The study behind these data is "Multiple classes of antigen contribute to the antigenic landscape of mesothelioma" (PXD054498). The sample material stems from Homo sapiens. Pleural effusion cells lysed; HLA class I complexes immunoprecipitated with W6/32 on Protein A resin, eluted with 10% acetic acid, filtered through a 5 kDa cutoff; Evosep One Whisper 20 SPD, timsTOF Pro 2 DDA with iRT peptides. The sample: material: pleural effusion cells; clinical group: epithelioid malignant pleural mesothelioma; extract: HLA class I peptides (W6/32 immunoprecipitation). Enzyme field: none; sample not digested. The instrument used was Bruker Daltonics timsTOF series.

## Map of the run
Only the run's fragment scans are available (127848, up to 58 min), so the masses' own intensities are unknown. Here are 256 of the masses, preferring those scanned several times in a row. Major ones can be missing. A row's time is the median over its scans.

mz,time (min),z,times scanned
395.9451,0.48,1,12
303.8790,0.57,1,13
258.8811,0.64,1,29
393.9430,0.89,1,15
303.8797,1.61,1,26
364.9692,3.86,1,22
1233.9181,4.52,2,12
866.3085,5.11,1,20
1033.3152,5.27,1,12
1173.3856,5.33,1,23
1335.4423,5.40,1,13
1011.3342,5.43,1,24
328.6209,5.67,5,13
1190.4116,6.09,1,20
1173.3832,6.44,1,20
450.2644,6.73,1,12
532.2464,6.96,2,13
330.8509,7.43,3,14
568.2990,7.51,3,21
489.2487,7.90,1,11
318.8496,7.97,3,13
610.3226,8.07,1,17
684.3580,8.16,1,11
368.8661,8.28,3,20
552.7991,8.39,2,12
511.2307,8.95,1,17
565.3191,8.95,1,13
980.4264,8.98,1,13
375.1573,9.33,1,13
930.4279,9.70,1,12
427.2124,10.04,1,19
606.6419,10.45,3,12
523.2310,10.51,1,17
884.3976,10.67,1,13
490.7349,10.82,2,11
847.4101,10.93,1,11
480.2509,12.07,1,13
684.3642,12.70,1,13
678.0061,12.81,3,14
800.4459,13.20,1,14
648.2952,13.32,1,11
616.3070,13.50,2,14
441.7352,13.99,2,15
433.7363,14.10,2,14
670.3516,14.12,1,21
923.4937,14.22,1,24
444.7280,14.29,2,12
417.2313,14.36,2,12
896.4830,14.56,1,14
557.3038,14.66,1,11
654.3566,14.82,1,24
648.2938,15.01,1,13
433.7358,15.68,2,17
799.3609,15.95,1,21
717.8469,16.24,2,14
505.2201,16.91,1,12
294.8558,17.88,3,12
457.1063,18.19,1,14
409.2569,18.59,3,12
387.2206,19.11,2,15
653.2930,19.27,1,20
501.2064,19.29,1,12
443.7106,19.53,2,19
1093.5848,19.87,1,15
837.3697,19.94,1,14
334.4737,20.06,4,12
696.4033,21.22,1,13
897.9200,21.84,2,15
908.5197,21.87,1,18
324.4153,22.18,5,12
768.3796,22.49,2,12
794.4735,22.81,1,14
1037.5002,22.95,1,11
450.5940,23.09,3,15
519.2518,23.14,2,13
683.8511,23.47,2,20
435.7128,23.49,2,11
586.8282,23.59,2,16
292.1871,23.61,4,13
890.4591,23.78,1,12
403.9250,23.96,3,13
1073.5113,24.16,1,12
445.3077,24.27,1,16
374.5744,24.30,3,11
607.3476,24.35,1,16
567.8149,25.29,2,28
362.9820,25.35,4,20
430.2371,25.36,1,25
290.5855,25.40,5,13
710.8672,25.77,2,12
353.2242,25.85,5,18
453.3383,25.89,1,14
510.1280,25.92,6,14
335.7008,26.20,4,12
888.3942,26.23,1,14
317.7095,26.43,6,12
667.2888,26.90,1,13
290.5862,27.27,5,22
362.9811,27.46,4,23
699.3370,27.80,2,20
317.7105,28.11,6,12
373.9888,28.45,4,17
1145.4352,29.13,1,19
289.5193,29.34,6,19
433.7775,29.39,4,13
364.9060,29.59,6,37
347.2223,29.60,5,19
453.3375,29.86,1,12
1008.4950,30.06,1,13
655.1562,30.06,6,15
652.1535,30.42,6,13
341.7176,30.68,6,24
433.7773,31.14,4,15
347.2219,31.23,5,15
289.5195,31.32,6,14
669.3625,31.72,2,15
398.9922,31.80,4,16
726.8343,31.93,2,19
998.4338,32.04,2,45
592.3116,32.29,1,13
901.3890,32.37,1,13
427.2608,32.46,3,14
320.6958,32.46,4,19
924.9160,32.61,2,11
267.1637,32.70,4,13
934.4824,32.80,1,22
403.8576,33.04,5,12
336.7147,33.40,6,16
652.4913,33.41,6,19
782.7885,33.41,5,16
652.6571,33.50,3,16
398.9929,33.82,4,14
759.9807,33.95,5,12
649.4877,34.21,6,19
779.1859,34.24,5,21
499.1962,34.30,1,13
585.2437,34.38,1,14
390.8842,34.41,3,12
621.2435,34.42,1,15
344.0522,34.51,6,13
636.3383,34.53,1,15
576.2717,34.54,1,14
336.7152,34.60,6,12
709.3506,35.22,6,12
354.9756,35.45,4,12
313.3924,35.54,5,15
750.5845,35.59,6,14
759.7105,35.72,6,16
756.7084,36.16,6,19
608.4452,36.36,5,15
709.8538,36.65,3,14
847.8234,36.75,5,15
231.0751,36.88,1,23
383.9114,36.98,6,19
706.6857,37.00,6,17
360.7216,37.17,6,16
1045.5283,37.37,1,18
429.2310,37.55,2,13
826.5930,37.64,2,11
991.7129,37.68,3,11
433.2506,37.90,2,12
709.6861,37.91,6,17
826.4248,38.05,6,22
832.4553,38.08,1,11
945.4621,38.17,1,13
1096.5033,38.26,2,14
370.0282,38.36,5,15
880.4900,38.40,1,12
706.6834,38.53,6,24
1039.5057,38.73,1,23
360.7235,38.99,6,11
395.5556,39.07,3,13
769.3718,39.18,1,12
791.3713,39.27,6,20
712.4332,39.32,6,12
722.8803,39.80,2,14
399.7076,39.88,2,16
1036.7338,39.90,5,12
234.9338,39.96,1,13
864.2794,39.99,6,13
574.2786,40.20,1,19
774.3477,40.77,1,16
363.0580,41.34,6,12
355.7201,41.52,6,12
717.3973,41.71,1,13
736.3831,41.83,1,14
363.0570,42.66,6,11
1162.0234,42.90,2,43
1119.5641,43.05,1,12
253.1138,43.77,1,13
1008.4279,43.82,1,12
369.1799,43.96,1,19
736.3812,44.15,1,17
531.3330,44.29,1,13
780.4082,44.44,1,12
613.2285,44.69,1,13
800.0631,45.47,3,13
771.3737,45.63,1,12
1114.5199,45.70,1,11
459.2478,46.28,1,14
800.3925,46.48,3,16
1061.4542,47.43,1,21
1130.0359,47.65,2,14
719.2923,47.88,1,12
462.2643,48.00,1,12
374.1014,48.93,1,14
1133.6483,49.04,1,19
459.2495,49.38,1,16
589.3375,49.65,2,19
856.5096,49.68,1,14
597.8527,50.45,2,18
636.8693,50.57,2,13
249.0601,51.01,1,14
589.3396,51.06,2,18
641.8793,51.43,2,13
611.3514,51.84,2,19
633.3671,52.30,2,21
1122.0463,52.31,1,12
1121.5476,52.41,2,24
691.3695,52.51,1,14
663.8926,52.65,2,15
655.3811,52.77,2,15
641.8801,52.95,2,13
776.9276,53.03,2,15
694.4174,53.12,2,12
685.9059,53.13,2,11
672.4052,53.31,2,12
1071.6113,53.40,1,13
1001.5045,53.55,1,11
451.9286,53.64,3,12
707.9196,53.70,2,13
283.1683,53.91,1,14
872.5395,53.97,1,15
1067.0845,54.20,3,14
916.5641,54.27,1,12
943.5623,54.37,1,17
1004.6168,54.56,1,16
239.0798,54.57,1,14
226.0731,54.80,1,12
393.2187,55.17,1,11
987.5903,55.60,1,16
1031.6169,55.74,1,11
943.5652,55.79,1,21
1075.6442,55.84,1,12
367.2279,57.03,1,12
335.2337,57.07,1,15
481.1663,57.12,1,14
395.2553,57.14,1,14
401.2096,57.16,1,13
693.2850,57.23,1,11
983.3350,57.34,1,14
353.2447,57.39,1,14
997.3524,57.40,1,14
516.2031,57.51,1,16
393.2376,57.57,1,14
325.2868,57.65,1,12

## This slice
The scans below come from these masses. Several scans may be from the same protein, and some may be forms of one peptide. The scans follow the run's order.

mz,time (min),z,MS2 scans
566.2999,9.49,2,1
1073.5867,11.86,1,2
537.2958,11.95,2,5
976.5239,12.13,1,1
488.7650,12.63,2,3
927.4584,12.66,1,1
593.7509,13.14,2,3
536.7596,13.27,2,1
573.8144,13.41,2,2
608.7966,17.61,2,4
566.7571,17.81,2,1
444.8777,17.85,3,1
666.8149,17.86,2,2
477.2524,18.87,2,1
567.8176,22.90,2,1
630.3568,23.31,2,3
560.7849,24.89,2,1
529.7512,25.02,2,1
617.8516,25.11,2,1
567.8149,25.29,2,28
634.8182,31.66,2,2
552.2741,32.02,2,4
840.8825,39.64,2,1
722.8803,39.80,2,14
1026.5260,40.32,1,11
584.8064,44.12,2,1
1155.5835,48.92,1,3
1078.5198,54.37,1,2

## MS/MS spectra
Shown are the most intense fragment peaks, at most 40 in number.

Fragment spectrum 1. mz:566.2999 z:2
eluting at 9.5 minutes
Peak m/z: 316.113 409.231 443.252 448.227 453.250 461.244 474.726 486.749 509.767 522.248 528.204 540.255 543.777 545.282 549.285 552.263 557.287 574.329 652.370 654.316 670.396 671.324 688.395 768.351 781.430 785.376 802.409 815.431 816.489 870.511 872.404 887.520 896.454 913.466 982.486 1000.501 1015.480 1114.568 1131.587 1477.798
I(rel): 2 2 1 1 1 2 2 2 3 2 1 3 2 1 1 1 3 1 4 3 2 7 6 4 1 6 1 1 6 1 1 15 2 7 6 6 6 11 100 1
Annotation: 1131.587 [precursor] | 887.520 [y8] | 913.466 [b8] | 671.324 [b6] | 688.395 [y6] | 1000.501 [b9] | 785.376 [b7] | 982.486 [b9-H2O] | 816.489 [y7] | 768.351 [b7-NH3] | 557.287 [precursor-H2O^2] | 654.316 [b6-NH3] | 896.454 [b8-NH3] | 316.113 [b3] | 448.227 [b8-H2O^2] | 443.252 [y4-H2O] | 870.511 [y8-NH3]
Matches:
1. DEAKNINKSL: 99%
Source protein: Kinesin-1 heavy chain (KIF5B, P33176) (or a close relative)

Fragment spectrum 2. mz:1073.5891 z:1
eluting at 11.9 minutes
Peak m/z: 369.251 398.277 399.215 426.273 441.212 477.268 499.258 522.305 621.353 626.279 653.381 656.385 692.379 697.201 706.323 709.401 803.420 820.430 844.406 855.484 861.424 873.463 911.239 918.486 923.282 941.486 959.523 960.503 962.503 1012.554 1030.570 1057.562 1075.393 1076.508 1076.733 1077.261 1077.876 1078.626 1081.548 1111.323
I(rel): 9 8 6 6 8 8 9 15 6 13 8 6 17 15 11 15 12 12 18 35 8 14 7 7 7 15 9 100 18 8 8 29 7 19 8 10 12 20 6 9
Annotation: 960.503 [y9] | 844.406 [y8-NH3] | 709.401 [b7-NH3] | 369.251 [b3] | 861.424 [y8] | 398.277 [a4] | 426.273 [b4]
Matches:
1. IVRGQTAESL: 99%
Source protein: NADPH oxidase 2 (CYBB, P04839)

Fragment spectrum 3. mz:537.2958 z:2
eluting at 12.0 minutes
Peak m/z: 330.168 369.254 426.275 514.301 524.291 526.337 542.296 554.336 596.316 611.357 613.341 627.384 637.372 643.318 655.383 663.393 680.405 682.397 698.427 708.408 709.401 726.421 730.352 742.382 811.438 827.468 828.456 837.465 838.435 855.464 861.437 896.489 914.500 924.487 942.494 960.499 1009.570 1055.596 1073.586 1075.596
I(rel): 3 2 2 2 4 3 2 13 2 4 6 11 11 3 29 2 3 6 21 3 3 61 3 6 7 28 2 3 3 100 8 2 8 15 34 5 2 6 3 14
Same neutral mass as scan 2, at another charge and at about the same time. The peaks in common include that scan's b3, b4, y8 and y9.
Annotation: 855.464 [b8] | 726.421 [b7] | 942.494 [b9] | 655.383 [b6] | 827.468 [a8] | 698.427 [a7] | 924.487 [b9-H2O] | 554.336 [b5] | 627.384 [a6] | 637.372 [b6-H2O] | 861.437 [y8] | 914.500 [a9] | 960.499 [y9] | 838.435 [b8-NH3] | 708.408 [b7-H2O] | 526.337 [a5] | 330.168 [y3-H2O] | 709.401 [b7-NH3] | 1073.586 [precursor] | 426.275 [b4] | 369.254 [b3]
Matches:
1. IVRGQTAESL: 99%
Source protein: NADPH oxidase 2 (CYBB, P04839)

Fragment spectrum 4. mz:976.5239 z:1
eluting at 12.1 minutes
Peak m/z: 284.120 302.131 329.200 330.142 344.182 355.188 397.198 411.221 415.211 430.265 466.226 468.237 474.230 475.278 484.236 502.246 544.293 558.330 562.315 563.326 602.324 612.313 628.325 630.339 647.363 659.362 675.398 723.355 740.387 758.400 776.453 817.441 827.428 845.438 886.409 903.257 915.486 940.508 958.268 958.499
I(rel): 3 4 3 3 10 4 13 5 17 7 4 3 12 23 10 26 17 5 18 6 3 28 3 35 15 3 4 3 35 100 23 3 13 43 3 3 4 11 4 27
Annotation: 758.400 [b7] | 845.438 [b8] | 740.387 [b7-H2O] | 630.339 [b6] | 958.499 [precursor-H2O] | 502.246 [b5] | 475.278 [y4] | 776.453 [y7] | 562.315 [y5] | 415.211 [b4] | 544.293 [y5-H2O] | 827.428 [b8-H2O] | 397.198 [b4-H2O] | 484.236 [b5-H2O] | 344.182 [int. ETL] | 430.265 [int. TLSK] | 563.326 [y5 13C] | 302.131 [b3] | 675.398 [y6] | 817.441 [a8]
Matches:
1. AETLSKQSI: 99%
Source protein: NADPH oxidase 2 (CYBB, P04839)

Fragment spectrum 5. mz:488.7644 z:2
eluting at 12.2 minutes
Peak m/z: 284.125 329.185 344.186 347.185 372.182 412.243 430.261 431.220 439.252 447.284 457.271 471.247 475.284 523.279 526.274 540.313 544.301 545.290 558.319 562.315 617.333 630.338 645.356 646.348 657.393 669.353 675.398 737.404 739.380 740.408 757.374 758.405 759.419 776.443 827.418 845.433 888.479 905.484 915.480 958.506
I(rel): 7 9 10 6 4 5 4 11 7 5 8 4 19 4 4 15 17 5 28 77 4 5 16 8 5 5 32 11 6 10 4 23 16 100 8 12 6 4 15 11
Same neutral mass as scan 4, in a different charge state and at about the same time. Shared peaks include that scan's b6, b7, b8, y4, y5, y6 and y7.
Annotation: 776.443 [y7] | 562.315 [y5] | 675.398 [y6] | 758.405 [b7] | 475.284 [y4] | 544.301 [y5-H2O] | 759.419 [y7-NH3] | 845.433 [b8] | 431.220 [int. SKQS] | 344.186 [int. SKQ] | 329.185 [y3-H2O] | 827.418 [b8-H2O] | 457.271 [y4-H2O] | 284.125 [b3-H2O] | 347.185 [y3] | 630.338 [b6] | 545.290 [y5-NH3] | 657.393 [y6-H2O] | 430.261 [int. TLSK] | 905.484 [y8]
Matches:
1. AETLSKQSI: 99%
Source protein: NADPH oxidase 2 (CYBB, P04839)

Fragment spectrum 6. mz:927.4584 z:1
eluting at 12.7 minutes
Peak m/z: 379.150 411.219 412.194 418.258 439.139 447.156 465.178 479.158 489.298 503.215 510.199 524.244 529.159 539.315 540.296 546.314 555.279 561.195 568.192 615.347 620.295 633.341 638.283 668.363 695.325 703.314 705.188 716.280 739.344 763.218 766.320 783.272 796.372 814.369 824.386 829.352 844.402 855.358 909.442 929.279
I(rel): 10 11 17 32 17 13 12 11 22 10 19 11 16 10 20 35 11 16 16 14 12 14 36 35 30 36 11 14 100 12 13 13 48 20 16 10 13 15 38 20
Annotation: 739.344 [b7] | 796.372 [b8] | 909.442 [precursor-H2O] | 638.283 [b6] | 546.314 [y6] | 418.258 [y4] | 489.298 [y5] | 510.199 [b5] | 633.341 [y7] | 615.347 [y7-H2O] | 620.295 [b6-H2O] | 379.150 [int. YSGA]
Matches:
1. MYSGAKTGL: 99%
Source protein: BUD13 homolog (BUD13, Q9BRD0)

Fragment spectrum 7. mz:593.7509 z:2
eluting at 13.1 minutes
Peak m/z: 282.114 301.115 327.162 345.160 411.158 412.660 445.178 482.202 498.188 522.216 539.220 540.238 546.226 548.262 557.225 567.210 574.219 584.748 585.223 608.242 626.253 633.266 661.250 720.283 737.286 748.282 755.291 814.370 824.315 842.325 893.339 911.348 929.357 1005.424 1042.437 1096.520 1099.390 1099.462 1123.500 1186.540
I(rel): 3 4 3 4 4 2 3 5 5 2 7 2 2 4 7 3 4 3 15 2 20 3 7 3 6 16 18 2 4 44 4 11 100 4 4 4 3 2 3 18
Annotation: 929.357 [y8] | 842.325 [y7] | 626.253 [y5] | 755.291 [y6] | 911.348 [y8-H2O] | 539.220 [y4] | 737.286 [y6-H2O] | 482.202 [y3] | 1042.437 [y9] | 824.315 [y7-H2O] | 1005.424 [b10] | 411.158 [int. ESGH] | 445.178 [int. SGHY] | 327.162 [b4-H2O] | 584.748 [precursor-H2O^2] | 282.114 [int. SGH] | 1099.462 [y10] | 412.660 [y7-H2O^2] | 608.242 [y5-H2O]
Matches:
1. SGISSESGHYY: 99%
Source protein: Ubiquitin carboxyl-terminal hydrolase 38 (USP38, Q8NB14)

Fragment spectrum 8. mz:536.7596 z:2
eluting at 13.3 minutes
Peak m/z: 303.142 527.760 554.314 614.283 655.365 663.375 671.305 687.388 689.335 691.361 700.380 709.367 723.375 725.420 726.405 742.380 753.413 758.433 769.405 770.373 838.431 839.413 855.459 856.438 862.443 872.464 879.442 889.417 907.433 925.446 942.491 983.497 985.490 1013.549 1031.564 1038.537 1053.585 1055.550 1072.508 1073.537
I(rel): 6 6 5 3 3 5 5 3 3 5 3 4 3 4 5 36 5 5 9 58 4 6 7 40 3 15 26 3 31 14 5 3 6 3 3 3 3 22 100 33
Annotation: 1072.508 [precursor] | 770.373 [b8] | 856.438 [y8] | 742.380 [a8] | 907.433 [b9] | 879.442 [a9] | 769.405 [y7] | 839.413 [y8-NH3] | 985.490 [y9] | 527.760 [precursor-H2O^2] | 303.142 [y2] | 671.305 [b7] | 838.431 [y8-H2O] | 889.417 [b9-H2O] | 614.283 [b6]
Matches:
1. SESGPRGVHF: 99%
Source protein: NADPH oxidase 2 (CYBB, P04839)

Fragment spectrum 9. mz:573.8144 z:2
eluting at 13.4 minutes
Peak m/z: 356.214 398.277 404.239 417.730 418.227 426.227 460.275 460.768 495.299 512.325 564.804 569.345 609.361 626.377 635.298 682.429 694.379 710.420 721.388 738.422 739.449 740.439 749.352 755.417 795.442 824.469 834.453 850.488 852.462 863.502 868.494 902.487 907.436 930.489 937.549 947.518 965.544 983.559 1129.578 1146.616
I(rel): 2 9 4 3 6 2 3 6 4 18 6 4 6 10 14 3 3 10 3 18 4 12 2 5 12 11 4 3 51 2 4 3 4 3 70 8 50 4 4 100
Annotation: 1146.616 [precursor] | 937.549 [a9] | 852.462 [b8] | 965.544 [b9] | 738.422 [b6] | 512.325 [b4] | 635.298 [y6] | 795.442 [b7] | 824.469 [a8] | 710.420 [a6] | 418.227 [b8-NH3^2] | 564.804 [precursor-H2O^2] | 834.453 [b8-H2O] | 495.299 [b4-NH3] | 721.388 [b6-NH3] | 417.730 [b8-H2O^2]
Matches:
1. RIKNPEGGLY: 99%
Source protein: NADPH oxidase 2 (CYBB, P04839)

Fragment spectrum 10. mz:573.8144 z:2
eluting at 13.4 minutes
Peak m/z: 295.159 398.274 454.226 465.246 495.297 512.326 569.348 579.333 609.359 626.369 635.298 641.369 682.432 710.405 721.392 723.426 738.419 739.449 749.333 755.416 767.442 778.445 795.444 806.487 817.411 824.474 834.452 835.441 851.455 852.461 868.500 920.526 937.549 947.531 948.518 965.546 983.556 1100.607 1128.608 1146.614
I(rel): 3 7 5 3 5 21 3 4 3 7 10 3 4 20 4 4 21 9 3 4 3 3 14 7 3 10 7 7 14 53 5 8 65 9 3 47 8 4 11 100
Same precursor as scan 9 and at about the same time. The peaks in common include scan 9's b4, b6, b7, b8, b9 and y6.
Annotation: 1146.614 [precursor] | 937.549 [a9] | 852.461 [b8] | 965.546 [b9] | 738.419 [b6] | 512.326 [b4] | 795.444 [b7] | 635.298 [y6] | 824.474 [a8] | 947.531 [b9-H2O] | 835.441 [b8-NH3] | 834.452 [b8-H2O] | 398.274 [b3] | 495.297 [b4-NH3] | 454.226 [int. PEGGL] | 721.392 [b6-NH3] | 749.333 [y7] | 948.518 [b9-NH3] | 295.159 [y2] | 767.442 [a7]
Matches:
1. RIKNPEGGLY: 99%
Source protein: NADPH oxidase 2 (CYBB, P04839)

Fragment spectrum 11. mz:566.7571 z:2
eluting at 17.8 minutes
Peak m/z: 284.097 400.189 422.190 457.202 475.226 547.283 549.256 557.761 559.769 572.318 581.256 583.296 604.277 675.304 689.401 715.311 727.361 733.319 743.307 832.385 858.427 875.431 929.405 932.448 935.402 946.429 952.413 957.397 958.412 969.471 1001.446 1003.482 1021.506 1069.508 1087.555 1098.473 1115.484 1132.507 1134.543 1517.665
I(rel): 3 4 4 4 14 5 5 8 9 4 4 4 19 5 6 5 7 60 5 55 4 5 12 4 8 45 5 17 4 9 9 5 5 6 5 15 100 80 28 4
Annotation: 1132.507 [precursor] | 733.319 [y5] | 832.385 [y6] | 946.429 [y7] | 604.277 [y4] | 929.405 [y7-NH3] | 715.311 [y5-H2O] | 400.189 [b3] | 284.097 [b2-NH3]
Matches:
1. WNVEEHRY: 99%
Source protein: Protein O-mannosyl-transferase 1 (POMT1, Q9Y6A1)

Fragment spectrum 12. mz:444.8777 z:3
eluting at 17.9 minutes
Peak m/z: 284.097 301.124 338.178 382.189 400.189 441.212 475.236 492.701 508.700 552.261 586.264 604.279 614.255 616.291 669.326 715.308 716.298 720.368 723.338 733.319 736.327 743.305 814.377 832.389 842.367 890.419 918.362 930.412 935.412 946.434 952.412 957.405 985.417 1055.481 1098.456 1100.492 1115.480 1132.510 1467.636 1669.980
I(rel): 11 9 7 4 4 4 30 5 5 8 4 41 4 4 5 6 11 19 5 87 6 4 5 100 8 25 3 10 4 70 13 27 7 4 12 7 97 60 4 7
Compared with scan 11, this peptide measures about 200.11 Da heavier. Shared peaks include scan 11's y4, y5, y6 and y7.
Annotation: 832.389 [y6] | 1115.480 [y8-NH3] | 733.319 [y5] | 946.434 [y7] | 1132.510 [y8] | 604.279 [y4] | 475.236 [y3] | 716.298 [y5-NH3] | 301.124 [int. WN] | 338.178 [y2] | 715.308 [y5-H2O] | 814.377 [y6-H2O] | 616.291 [y9^2] | 586.264 [y4-H2O] | 400.189 [int. VWN]
Matches:
1. TVWNVEEHRY: 99%
Source protein: Protein O-mannosyl-transferase 1 (POMT1, Q9Y6A1)

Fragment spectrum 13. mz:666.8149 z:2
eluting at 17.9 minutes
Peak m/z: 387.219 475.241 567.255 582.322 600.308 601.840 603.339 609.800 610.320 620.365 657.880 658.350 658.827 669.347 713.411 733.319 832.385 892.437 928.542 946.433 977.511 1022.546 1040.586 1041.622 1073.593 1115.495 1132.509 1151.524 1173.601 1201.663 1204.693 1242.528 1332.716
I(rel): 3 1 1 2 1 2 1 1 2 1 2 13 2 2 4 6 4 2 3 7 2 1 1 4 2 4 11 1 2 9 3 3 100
Same neutral mass as scan 12, at another charge and at about the same time. The peaks in common include that scan's y3, y5, y6, y7 and y8.
Annotation: 1132.509 [y8] | 946.433 [y7] | 733.319 [y5] | 832.385 [y6] | 1115.495 [y8-NH3] | 475.241 [y3] | 600.308 [b5]
Matches:
1. TVWNVEEHRY: 99%
Source protein: Protein O-mannosyl-transferase 1 (POMT1, Q9Y6A1)

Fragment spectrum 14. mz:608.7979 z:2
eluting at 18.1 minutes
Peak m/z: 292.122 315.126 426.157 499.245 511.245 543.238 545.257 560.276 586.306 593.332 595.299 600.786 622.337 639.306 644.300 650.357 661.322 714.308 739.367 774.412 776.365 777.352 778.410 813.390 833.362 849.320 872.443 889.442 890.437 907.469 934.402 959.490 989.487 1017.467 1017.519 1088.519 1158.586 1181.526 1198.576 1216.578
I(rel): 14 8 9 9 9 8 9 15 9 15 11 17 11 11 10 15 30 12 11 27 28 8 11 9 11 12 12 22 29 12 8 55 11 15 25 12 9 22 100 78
Annotation: 1216.578 [precursor] | 959.490 [y8] | 661.322 [y5] | 890.437 [b8-NH3] | 776.365 [b7-H2O] | 774.412 [y6] | 1017.519 [b9-H2O] | 889.442 [b8-H2O] | 560.276 [y4] | 292.122 [y2-H2O] | 907.469 [b8] | 1088.519 [y9] | 639.306 [b6-H2O] | 644.300 [y5-NH3] | 426.157 [b4-NH3] | 777.352 [b7-NH3] | 315.126 [b3] | 543.238 [y4-NH3]
Matches:
1. QEGQITHIQY: 99%
Source protein: Zinc finger protein 335 (ZNF335, Q9H4Z2)

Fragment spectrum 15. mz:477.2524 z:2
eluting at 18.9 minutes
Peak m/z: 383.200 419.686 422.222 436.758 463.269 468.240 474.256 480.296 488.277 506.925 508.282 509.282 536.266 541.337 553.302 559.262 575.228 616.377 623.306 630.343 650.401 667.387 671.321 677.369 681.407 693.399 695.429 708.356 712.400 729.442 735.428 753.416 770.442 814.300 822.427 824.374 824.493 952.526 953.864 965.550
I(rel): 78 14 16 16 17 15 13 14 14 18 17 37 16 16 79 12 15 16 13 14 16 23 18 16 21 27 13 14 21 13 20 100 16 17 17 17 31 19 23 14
Annotation: 753.416 [y7] | 553.302 [y5] | 383.200 [y3] | 536.266 [y5-NH3] | 468.240 [precursor-H2O^2] | 708.356 [b7]
Matches:
1. AESLAVHNI: 99%
Source protein: NADPH oxidase 2 (CYBB, P04839)

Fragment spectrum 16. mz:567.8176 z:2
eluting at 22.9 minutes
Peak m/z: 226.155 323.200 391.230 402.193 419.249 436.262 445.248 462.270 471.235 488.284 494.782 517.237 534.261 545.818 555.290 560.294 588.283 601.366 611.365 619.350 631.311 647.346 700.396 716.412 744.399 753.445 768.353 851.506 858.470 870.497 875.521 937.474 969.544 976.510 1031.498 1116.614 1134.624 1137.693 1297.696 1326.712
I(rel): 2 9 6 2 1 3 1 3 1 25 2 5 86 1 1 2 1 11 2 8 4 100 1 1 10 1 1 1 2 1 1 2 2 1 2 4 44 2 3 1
Annotation: 647.346 [b5] | 534.261 [b4] | 1134.624 [precursor] | 488.284 [y4] | 601.366 [y5] | 744.399 [b6] | 323.200 [int. PPK] | 619.350 [a5] | 391.230 [y3] | 517.237 [b4-NH3] | 226.155 [int. PK] | 969.544 [b8] | 716.412 [a6]
Matches:
1. RVYDIPPKF: 99%
Source protein: NADPH oxidase 2 (CYBB, P04839)

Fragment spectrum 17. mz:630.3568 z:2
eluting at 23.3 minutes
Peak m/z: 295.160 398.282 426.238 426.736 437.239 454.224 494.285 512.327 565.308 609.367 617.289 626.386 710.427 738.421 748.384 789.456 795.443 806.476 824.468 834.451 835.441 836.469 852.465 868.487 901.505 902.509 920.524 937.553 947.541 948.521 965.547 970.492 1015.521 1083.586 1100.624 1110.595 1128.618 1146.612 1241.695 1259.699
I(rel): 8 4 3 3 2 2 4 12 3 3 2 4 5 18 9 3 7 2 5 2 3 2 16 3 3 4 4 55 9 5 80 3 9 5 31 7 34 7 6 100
Relative to scan 9, this peptide measures about 113.08 Da heavier. The peaks in common include scan 9's b4, b6, b7, b8 and b9. Moved by the same mass: scan 9's y6 to 748.384 (y7 here).
Annotation: 1259.699 [precursor] | 965.547 [b9] | 937.553 [a9] | 1128.618 [b10] | 1100.624 [a10] | 738.421 [b6] | 852.465 [b8] | 512.327 [b4] | 947.541 [b9-H2O] | 748.384 [y7] | 295.160 [y2] | 795.443 [b7] | 1110.595 [b10-H2O] | 824.468 [a8] | 948.521 [b9-NH3] | 710.427 [a6] | 398.282 [b3] | 426.736 [b8^2] | 835.441 [b8-NH3] | 834.451 [b8-H2O] | 617.289 [int. PEGGLY] | 454.224 [int. PEGGL]
Matches:
1. RIKNPEGGLYL: 99%
Source protein: NADPH oxidase 2 (CYBB, P04839)

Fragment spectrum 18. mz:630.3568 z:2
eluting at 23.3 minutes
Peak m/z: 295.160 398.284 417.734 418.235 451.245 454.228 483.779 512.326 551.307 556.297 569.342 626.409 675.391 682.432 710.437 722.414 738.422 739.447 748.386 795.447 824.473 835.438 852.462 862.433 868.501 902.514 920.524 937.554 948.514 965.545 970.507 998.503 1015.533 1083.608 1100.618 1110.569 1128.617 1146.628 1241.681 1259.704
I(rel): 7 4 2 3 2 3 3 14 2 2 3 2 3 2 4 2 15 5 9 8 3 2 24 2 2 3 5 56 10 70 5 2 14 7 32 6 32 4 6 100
Same precursor as scan 17 and at about the same time. The peaks in common include scan 17's b4, b6, b7, b8, b9, b10, y2 and y7.
Annotation: 1259.704 [precursor] | 965.545 [b9] | 937.554 [a9] | 1128.617 [b10] | 1100.618 [a10] | 852.462 [b8] | 738.422 [b6] | 512.326 [b4] | 948.514 [b9-NH3] | 748.386 [y7] | 795.447 [b7] | 295.160 [y2] | 398.284 [b3] | 454.228 [int. PEGGL] | 824.473 [a8] | 417.734 [b8-H2O^2] | 835.438 [b8-NH3] | 862.433 [y8] | 556.297 [b10-NH3^2]
Matches:
1. RIKNPEGGLYL: 99%
Source protein: NADPH oxidase 2 (CYBB, P04839)

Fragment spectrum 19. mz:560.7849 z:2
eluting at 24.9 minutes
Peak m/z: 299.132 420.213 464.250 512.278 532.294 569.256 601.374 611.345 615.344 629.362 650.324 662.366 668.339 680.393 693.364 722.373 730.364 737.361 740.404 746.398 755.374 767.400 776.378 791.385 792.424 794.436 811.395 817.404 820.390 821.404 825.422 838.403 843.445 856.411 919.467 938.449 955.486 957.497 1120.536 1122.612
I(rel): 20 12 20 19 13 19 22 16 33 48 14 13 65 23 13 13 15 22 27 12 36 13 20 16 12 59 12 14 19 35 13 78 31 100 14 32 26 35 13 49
Annotation: 856.411 [b7] | 838.403 [b7-H2O] | 668.339 [b5] | 794.436 [y7] | 755.374 [b6] | 957.497 [y8] | 938.449 [b8-NH3] | 955.486 [b8] | 680.393 [y6] | 737.361 [b6-H2O] | 299.132 [a2] | 569.256 [b4] | 650.324 [b5-H2O] | 662.366 [y6-H2O]
Matches:
1. YYNKVSTVF: 99%
Source protein: Eukaryotic translation initiation factor 3 subunit A (EIF3A, Q14152)

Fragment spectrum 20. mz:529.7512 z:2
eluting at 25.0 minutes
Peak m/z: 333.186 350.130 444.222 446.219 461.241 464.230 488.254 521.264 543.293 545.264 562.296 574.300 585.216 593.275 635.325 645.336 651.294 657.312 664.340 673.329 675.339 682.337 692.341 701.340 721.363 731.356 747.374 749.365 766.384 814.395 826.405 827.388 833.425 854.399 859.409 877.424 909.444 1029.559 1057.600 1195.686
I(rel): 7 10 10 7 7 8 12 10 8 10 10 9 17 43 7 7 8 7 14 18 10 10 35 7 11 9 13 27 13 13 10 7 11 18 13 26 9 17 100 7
Annotation: 593.275 [b5] | 692.341 [b6] | 749.365 [b7] | 877.424 [b8] | 854.399 [y7] | 664.340 [a6] | 859.409 [b8-H2O] | 488.254 [int. KMEV] | 721.363 [a7] | 350.130 [y3-NH3] | 731.356 [b7-H2O] | 464.230 [b4] | 333.186 [b3] | 446.219 [b4-H2O]
Matches:
1. GFKMEVGQY: 99%
Source protein: NADPH oxidase 2 (CYBB, P04839)

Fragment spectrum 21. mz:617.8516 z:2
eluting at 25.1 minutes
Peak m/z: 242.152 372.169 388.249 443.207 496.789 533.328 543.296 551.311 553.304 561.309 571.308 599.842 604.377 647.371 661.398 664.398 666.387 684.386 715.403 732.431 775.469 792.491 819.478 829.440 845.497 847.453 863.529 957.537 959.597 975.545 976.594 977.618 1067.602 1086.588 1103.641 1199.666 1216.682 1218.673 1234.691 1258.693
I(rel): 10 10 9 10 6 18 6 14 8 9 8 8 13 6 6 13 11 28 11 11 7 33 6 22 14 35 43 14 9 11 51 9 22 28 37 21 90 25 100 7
Annotation: 1234.691 [precursor] | 976.594 [y8] | 863.529 [y7] | 847.453 [b7] | 792.491 [y6] | 684.386 [b6] | 1086.588 [b9-NH3] | 829.440 [b7-H2O] | 551.311 [y4] | 957.537 [b8-H2O] | 664.398 [y5] | 666.387 [b6-H2O] | 975.545 [b8] | 372.169 [b3] | 242.152 [y2-H2O] | 443.207 [b4] | 959.597 [y8-NH3] | 388.249 [y3] | 571.308 [b5] | 553.304 [b5-H2O] | 775.469 [y6-NH3] | 543.296 [b9-H2O^2] | 647.371 [y5-NH3]
Matches:
1. EEIAKLYKQL: 99%
Source protein: Kinesin-1 heavy chain (KIF5B, P33176)

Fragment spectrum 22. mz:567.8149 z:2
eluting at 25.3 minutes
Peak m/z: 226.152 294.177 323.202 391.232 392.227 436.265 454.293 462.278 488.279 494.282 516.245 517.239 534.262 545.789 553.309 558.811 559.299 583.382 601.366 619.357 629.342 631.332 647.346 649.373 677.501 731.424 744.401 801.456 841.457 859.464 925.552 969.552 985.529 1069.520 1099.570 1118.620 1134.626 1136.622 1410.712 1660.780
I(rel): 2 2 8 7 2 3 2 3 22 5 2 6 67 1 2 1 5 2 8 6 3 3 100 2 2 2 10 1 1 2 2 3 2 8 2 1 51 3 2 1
Same precursor as scan 16, but 2 min later. Recurring here: that scan's b4, b5, b6, b8, y3, y4 and y5.
Annotation: 647.346 [b5] | 534.262 [b4] | 1134.626 [precursor] | 488.279 [y4] | 744.401 [b6] | 601.366 [y5] | 323.202 [int. PPK] | 391.232 [y3] | 517.239 [b4-NH3] | 619.357 [a5] | 559.299 [precursor-NH3^2] | 969.552 [b8] | 629.342 [b5-H2O] | 516.245 [b4-H2O] | 226.152 [int. PK] | 294.177 [y2] | 558.811 [precursor-H2O^2] | 841.457 [b7]
Matches:
1. RVYDIPPKF: 99%
Source protein: NADPH oxidase 2 (CYBB, P04839)

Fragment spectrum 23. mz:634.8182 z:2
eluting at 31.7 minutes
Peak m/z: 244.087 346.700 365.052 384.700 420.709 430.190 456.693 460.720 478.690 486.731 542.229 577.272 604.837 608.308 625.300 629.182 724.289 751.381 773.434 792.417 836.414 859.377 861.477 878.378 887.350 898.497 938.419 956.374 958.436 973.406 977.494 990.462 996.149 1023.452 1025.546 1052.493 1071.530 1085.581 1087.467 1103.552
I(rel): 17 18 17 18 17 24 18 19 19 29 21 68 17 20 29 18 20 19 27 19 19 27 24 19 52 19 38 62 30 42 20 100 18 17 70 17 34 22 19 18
Annotation: 990.462 [b9] | 1025.546 [y9] | 486.731 [b9-H2O^2] | 859.377 [b8-H2O] | 430.190 [b8-H2O^2] | 1085.581 [b10-H2O] | 1103.552 [b10] | 244.087 [b2]
Matches:
1. NESETKSTLLF: 90%
Source protein: Kinesin-1 heavy chain (KIF5B, P33176)

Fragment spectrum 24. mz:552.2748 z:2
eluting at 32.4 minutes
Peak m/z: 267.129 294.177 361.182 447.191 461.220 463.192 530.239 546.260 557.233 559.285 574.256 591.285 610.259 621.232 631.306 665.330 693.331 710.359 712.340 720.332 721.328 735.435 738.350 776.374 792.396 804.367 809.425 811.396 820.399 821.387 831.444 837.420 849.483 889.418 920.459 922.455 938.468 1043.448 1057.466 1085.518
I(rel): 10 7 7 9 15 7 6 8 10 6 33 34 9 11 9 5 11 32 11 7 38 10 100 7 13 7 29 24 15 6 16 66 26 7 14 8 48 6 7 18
Annotation: 738.350 [b6] | 837.420 [b7] | 938.468 [b8] | 721.328 [b6-NH3] | 591.285 [b5] | 574.256 [b5-NH3] | 710.359 [a6] | 809.425 [a7] | 461.220 [b8-NH3^2] | 820.399 [b7-NH3] | 920.459 [b8-H2O] | 267.129 [y2] | 447.191 [int. NANF] | 361.182 [int. NFV] | 463.192 [int. YNAN]
Matches:
1. KYNANFVTF: 99%
Source protein: Lysine-specific demethylase 2A (KDM2A, Q9Y2K7)

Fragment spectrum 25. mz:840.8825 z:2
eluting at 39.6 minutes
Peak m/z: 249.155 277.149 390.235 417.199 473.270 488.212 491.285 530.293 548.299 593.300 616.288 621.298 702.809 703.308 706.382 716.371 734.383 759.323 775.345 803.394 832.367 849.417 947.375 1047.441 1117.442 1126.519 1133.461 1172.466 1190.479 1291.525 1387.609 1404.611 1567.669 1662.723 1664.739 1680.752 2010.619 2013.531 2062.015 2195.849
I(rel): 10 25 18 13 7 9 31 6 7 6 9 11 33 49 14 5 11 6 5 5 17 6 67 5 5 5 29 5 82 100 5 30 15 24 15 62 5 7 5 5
Annotation: 1291.525 [y11] | 1190.479 [y10] | 947.375 [y8] | 1680.752 [precursor] | 703.308 [y6] | 702.809 [y12^2] | 491.285 [b4] | 1404.611 [y12] | 1133.461 [y9] | 277.149 [b2] | 390.235 [b3] | 832.367 [y7] | 1567.669 [y13] | 706.382 [a6] | 734.383 [b6] | 249.155 [a2] | 488.212 [y4] | 616.288 [y5] | 548.299 [b5] | 473.270 [b4-H2O] | 530.293 [b5-H2O] | 849.417 [b7] | 775.345 [y13-H2O^2] | 716.371 [b6-H2O] | 1387.609 [y12-NH3] | 1172.466 [y10-H2O]
Matches:
1. IYLTGWDESQANHF: 99%
Source protein: NADPH oxidase 2 (CYBB, P04839)

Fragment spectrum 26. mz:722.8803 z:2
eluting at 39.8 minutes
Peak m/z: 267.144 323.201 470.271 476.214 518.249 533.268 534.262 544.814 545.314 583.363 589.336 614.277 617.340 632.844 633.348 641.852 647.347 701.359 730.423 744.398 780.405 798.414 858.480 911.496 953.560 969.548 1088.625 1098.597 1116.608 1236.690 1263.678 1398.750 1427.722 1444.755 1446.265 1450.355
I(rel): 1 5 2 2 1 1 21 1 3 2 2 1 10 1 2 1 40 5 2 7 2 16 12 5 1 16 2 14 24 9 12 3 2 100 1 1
Against scan 16, this peptide measures about 310.13 Da heavier. Recurring here: scan 16's b4, b5, b6 and b8. Shifted by that mass: that scan's y3 to 701.359 (y5 here), y4 to 798.414 (y6 here), y5 to 911.496 (y7 here).
Annotation: 1444.755 [precursor] | 647.347 [b5] | 1116.608 [b9] | 534.262 [b4] | 969.548 [b8] | 798.414 [y6] | 1098.597 [b9-H2O] | 1263.678 [b10] | 617.340 [int. PPKFF] | 744.398 [b6] | 701.359 [y5] | 323.201 [int. PPK] | 911.496 [y7] | 470.271 [int. PPKF] | 476.214 [y3] | 1088.625 [a9]
Matches:
1. RVYDIPPKFFY: 99%
Source protein: NADPH oxidase 2 (CYBB, P04839)

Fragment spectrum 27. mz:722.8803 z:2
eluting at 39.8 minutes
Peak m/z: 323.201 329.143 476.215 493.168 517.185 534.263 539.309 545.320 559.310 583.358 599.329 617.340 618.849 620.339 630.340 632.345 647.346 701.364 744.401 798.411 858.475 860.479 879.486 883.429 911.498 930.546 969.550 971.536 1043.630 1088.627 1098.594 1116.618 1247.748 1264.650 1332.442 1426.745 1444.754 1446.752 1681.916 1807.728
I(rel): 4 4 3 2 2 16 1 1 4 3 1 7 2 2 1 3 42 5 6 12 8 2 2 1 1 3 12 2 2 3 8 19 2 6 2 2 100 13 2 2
Same precursor as scan 26 and at about the same time. Shared peaks include scan 26's b5, b6, b8, b9, y3, y5, y6 and y7.
Annotation: 1444.754 [precursor] | 647.346 [b5] | 1116.618 [b9] | 534.263 [b4] | 969.550 [b8] | 798.411 [y6] | 1098.594 [b9-H2O] | 617.340 [int. PPKFF] | 744.401 [b6] | 701.364 [y5] | 323.201 [int. PPK] | 329.143 [y2] | 632.345 [b10^2] | 476.215 [y3] | 1088.627 [a9] | 911.498 [y7]
Matches:
1. RVYDIPPKFFY: 99%
Source protein: NADPH oxidase 2 (CYBB, P04839)

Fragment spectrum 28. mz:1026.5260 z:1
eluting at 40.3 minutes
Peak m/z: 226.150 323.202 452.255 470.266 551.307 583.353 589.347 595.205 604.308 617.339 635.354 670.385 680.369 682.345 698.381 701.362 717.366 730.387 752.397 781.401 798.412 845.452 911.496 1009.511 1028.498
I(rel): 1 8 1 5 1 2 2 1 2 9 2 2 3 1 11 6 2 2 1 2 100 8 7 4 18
Relative to scan 26, this peptide measures about 418.23 Da lighter. Recurring here: that scan's y5, y6 and y7. Shifted by that mass: that scan's b9 to 698.381 (b6 here), b10 to 845.452 (b7 here).
Annotation: 798.412 [y6] | 698.381 [b6] | 617.339 [int. PPKFF] | 323.202 [int. PPK] | 845.452 [b7] | 911.496 [y7] | 701.362 [y5] | 470.266 [int. PPKF] | 680.369 [b6-H2O] | 604.308 [y4] | 670.385 [a6] | 226.150 [int. PK]
Matches:
1. DIPPKFFY: 99%
Source protein: NADPH oxidase 2 (CYBB, P04839)

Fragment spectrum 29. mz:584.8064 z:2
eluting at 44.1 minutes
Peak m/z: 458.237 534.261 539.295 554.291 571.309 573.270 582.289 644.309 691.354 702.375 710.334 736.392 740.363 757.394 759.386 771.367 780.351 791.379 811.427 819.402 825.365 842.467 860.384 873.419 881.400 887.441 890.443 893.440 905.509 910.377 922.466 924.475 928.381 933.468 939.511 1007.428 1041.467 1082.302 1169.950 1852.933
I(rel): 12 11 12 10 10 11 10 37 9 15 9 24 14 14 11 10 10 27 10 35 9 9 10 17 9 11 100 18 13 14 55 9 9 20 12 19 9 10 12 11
Annotation: 890.443 [b8] | 922.466 [y8] | 819.402 [b7] | 736.392 [y7] | 873.419 [b8-NH3]
Matches:
1. VFWKSGNALF: 90%
Source protein: Eukaryotic translation initiation factor 3 subunit A (EIF3A, Q14152)

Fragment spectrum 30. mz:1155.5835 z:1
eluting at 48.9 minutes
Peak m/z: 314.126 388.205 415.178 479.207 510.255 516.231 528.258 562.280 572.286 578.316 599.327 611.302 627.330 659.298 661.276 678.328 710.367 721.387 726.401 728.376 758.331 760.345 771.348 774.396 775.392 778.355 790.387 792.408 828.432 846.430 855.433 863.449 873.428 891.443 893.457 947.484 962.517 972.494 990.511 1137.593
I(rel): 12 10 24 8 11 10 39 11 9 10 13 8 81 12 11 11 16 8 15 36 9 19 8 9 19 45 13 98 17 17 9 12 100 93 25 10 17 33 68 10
Annotation: 873.428 [b8-H2O] | 792.408 [y7] | 891.443 [b8] | 627.330 [int. PTDTLV] | 990.511 [b9] | 778.355 [b7] | 528.258 [int. PTDTL] | 972.494 [b9-H2O] | 893.457 [y8] | 415.178 [int. TPTD] | 760.345 [b7-H2O] | 962.517 [a9] | 659.298 [b6-H2O] | 863.449 [a8] | 562.280 [b5] | 1137.593 [precursor-H2O] | 774.396 [y7-H2O]
Matches:
1. VYTPTDTLVF: 99%
Source protein: Lysine-specific demethylase 2A (KDM2A, Q9Y2K7)

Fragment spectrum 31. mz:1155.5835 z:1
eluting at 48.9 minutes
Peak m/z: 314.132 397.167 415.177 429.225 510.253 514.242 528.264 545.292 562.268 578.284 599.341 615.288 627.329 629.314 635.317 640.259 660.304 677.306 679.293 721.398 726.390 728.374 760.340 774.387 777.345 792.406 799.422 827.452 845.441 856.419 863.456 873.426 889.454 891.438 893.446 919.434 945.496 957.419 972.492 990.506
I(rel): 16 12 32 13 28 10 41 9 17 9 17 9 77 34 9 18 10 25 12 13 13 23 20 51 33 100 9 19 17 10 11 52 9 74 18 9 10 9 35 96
The same precursor as scan 30 and at about the same time. Recurring here: that scan's b8, b9, y7 and y8.
Annotation: 792.406 [y7] | 990.506 [b9] | 627.329 [int. PTDTLV] | 891.438 [b8] | 873.426 [b8-H2O] | 774.387 [y7-H2O] | 528.264 [int. PTDTL] | 972.492 [b9-H2O] | 415.177 [int. TPTD] | 677.306 [b6] | 760.340 [b7-H2O] | 893.446 [y8] | 314.132 [int. PTD] | 429.225 [int. DTLV]
Matches:
1. VYTPTDTLVF: 99%
Source protein: Lysine-specific demethylase 2A (KDM2A, Q9Y2K7)

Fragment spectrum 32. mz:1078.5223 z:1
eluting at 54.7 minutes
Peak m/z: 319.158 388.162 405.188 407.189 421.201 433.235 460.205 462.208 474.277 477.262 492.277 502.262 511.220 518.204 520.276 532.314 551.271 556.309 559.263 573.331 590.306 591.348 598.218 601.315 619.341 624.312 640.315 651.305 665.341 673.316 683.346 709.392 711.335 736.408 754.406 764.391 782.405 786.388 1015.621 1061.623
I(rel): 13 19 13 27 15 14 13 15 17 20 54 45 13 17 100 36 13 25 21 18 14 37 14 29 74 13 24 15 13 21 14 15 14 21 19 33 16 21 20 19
Annotation: 520.276 [b5] | 619.341 [b6] | 492.277 [a5] | 502.262 [b5-H2O] | 591.348 [a6] | 764.391 [b7-H2O] | 601.315 [b6-H2O] | 407.189 [b4] | 559.263 [y4] | 754.406 [a7] | 782.405 [b7]
Matches:
1. SYVGLVYMF: 99%
Source protein: Transmembrane protein 104 (TMEM104, Q8NE00)

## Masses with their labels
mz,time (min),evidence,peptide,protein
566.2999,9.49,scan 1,DEAKNINKSL,KIF5B (or a close relative)
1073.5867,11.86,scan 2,IVRGQTAESL,CYBB
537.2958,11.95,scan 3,IVRGQTAESL,CYBB
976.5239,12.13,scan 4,AETLSKQSI,CYBB
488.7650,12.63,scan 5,AETLSKQSI,CYBB
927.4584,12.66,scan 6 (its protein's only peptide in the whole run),MYSGAKTGL,BUD13 (rests on one peptide)
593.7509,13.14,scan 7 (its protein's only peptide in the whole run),SGISSESGHYY,USP38 (rests on one peptide)
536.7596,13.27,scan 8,SESGPRGVHF,CYBB
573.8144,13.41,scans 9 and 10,RIKNPEGGLY,CYBB
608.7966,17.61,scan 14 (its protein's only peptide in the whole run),QEGQITHIQY,ZNF335 (rests on one peptide)
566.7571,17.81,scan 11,WNVEEHRY,POMT1
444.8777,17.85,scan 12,TVWNVEEHRY,POMT1
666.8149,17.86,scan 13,TVWNVEEHRY,POMT1
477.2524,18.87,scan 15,AESLAVHNI,CYBB
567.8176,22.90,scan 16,RVYDIPPKF,CYBB
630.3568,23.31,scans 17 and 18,RIKNPEGGLYL,CYBB
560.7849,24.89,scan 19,YYNKVSTVF,EIF3A
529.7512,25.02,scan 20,GFKMEVGQY,CYBB
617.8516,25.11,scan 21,EEIAKLYKQL,KIF5B
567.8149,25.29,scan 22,RVYDIPPKF,CYBB
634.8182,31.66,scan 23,NESETKSTLLF,KIF5B
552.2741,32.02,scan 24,KYNANFVTF,KDM2A
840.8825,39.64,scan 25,IYLTGWDESQANHF,CYBB
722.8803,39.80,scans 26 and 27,RVYDIPPKFFY,CYBB
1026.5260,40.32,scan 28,DIPPKFFY,CYBB
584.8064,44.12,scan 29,VFWKSGNALF,EIF3A
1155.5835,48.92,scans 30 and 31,VYTPTDTLVF,KDM2A
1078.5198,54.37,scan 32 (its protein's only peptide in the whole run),SYVGLVYMF,TMEM104 (rests on one peptide)

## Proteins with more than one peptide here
- Scans 1, 21 and 23: 3 peptides of Kinesin-1 heavy chain (KIF5B, P33176). These scans cover residues 249-258, 308-318 and 423-432 of its 963 residues. 1 of the peptides could also come from a close relative.
- Scans 2, 3, 4, 5, 8, 9, 10, 15, 16, 17, 18, 20, 22, 25, 26, 27 and 28: 11 peptides of NADPH oxidase 2 (CYBB, P04839). These scans cover residues 31-41, 159-169, 227-241, 316-324, 478-491, 543-551 and 554-563 of its 570 residues.
- Scans 11, 12 and 13: 2 peptides of Protein O-mannosyl-transferase 1 (POMT1, Q9Y6A1). These scans cover residues 506-515 of its 747 residues.
- Scans 19 and 29: 2 peptides of Eukaryotic translation initiation factor 3 subunit A (EIF3A, Q14152). These scans cover residues 275-291 of its 1382 residues.
- Scans 24, 30 and 31: 2 peptides of Lysine-specific demethylase 2A (KDM2A, Q9Y2K7). These scans cover residues 48-56 and 286-295 of its 1162 residues.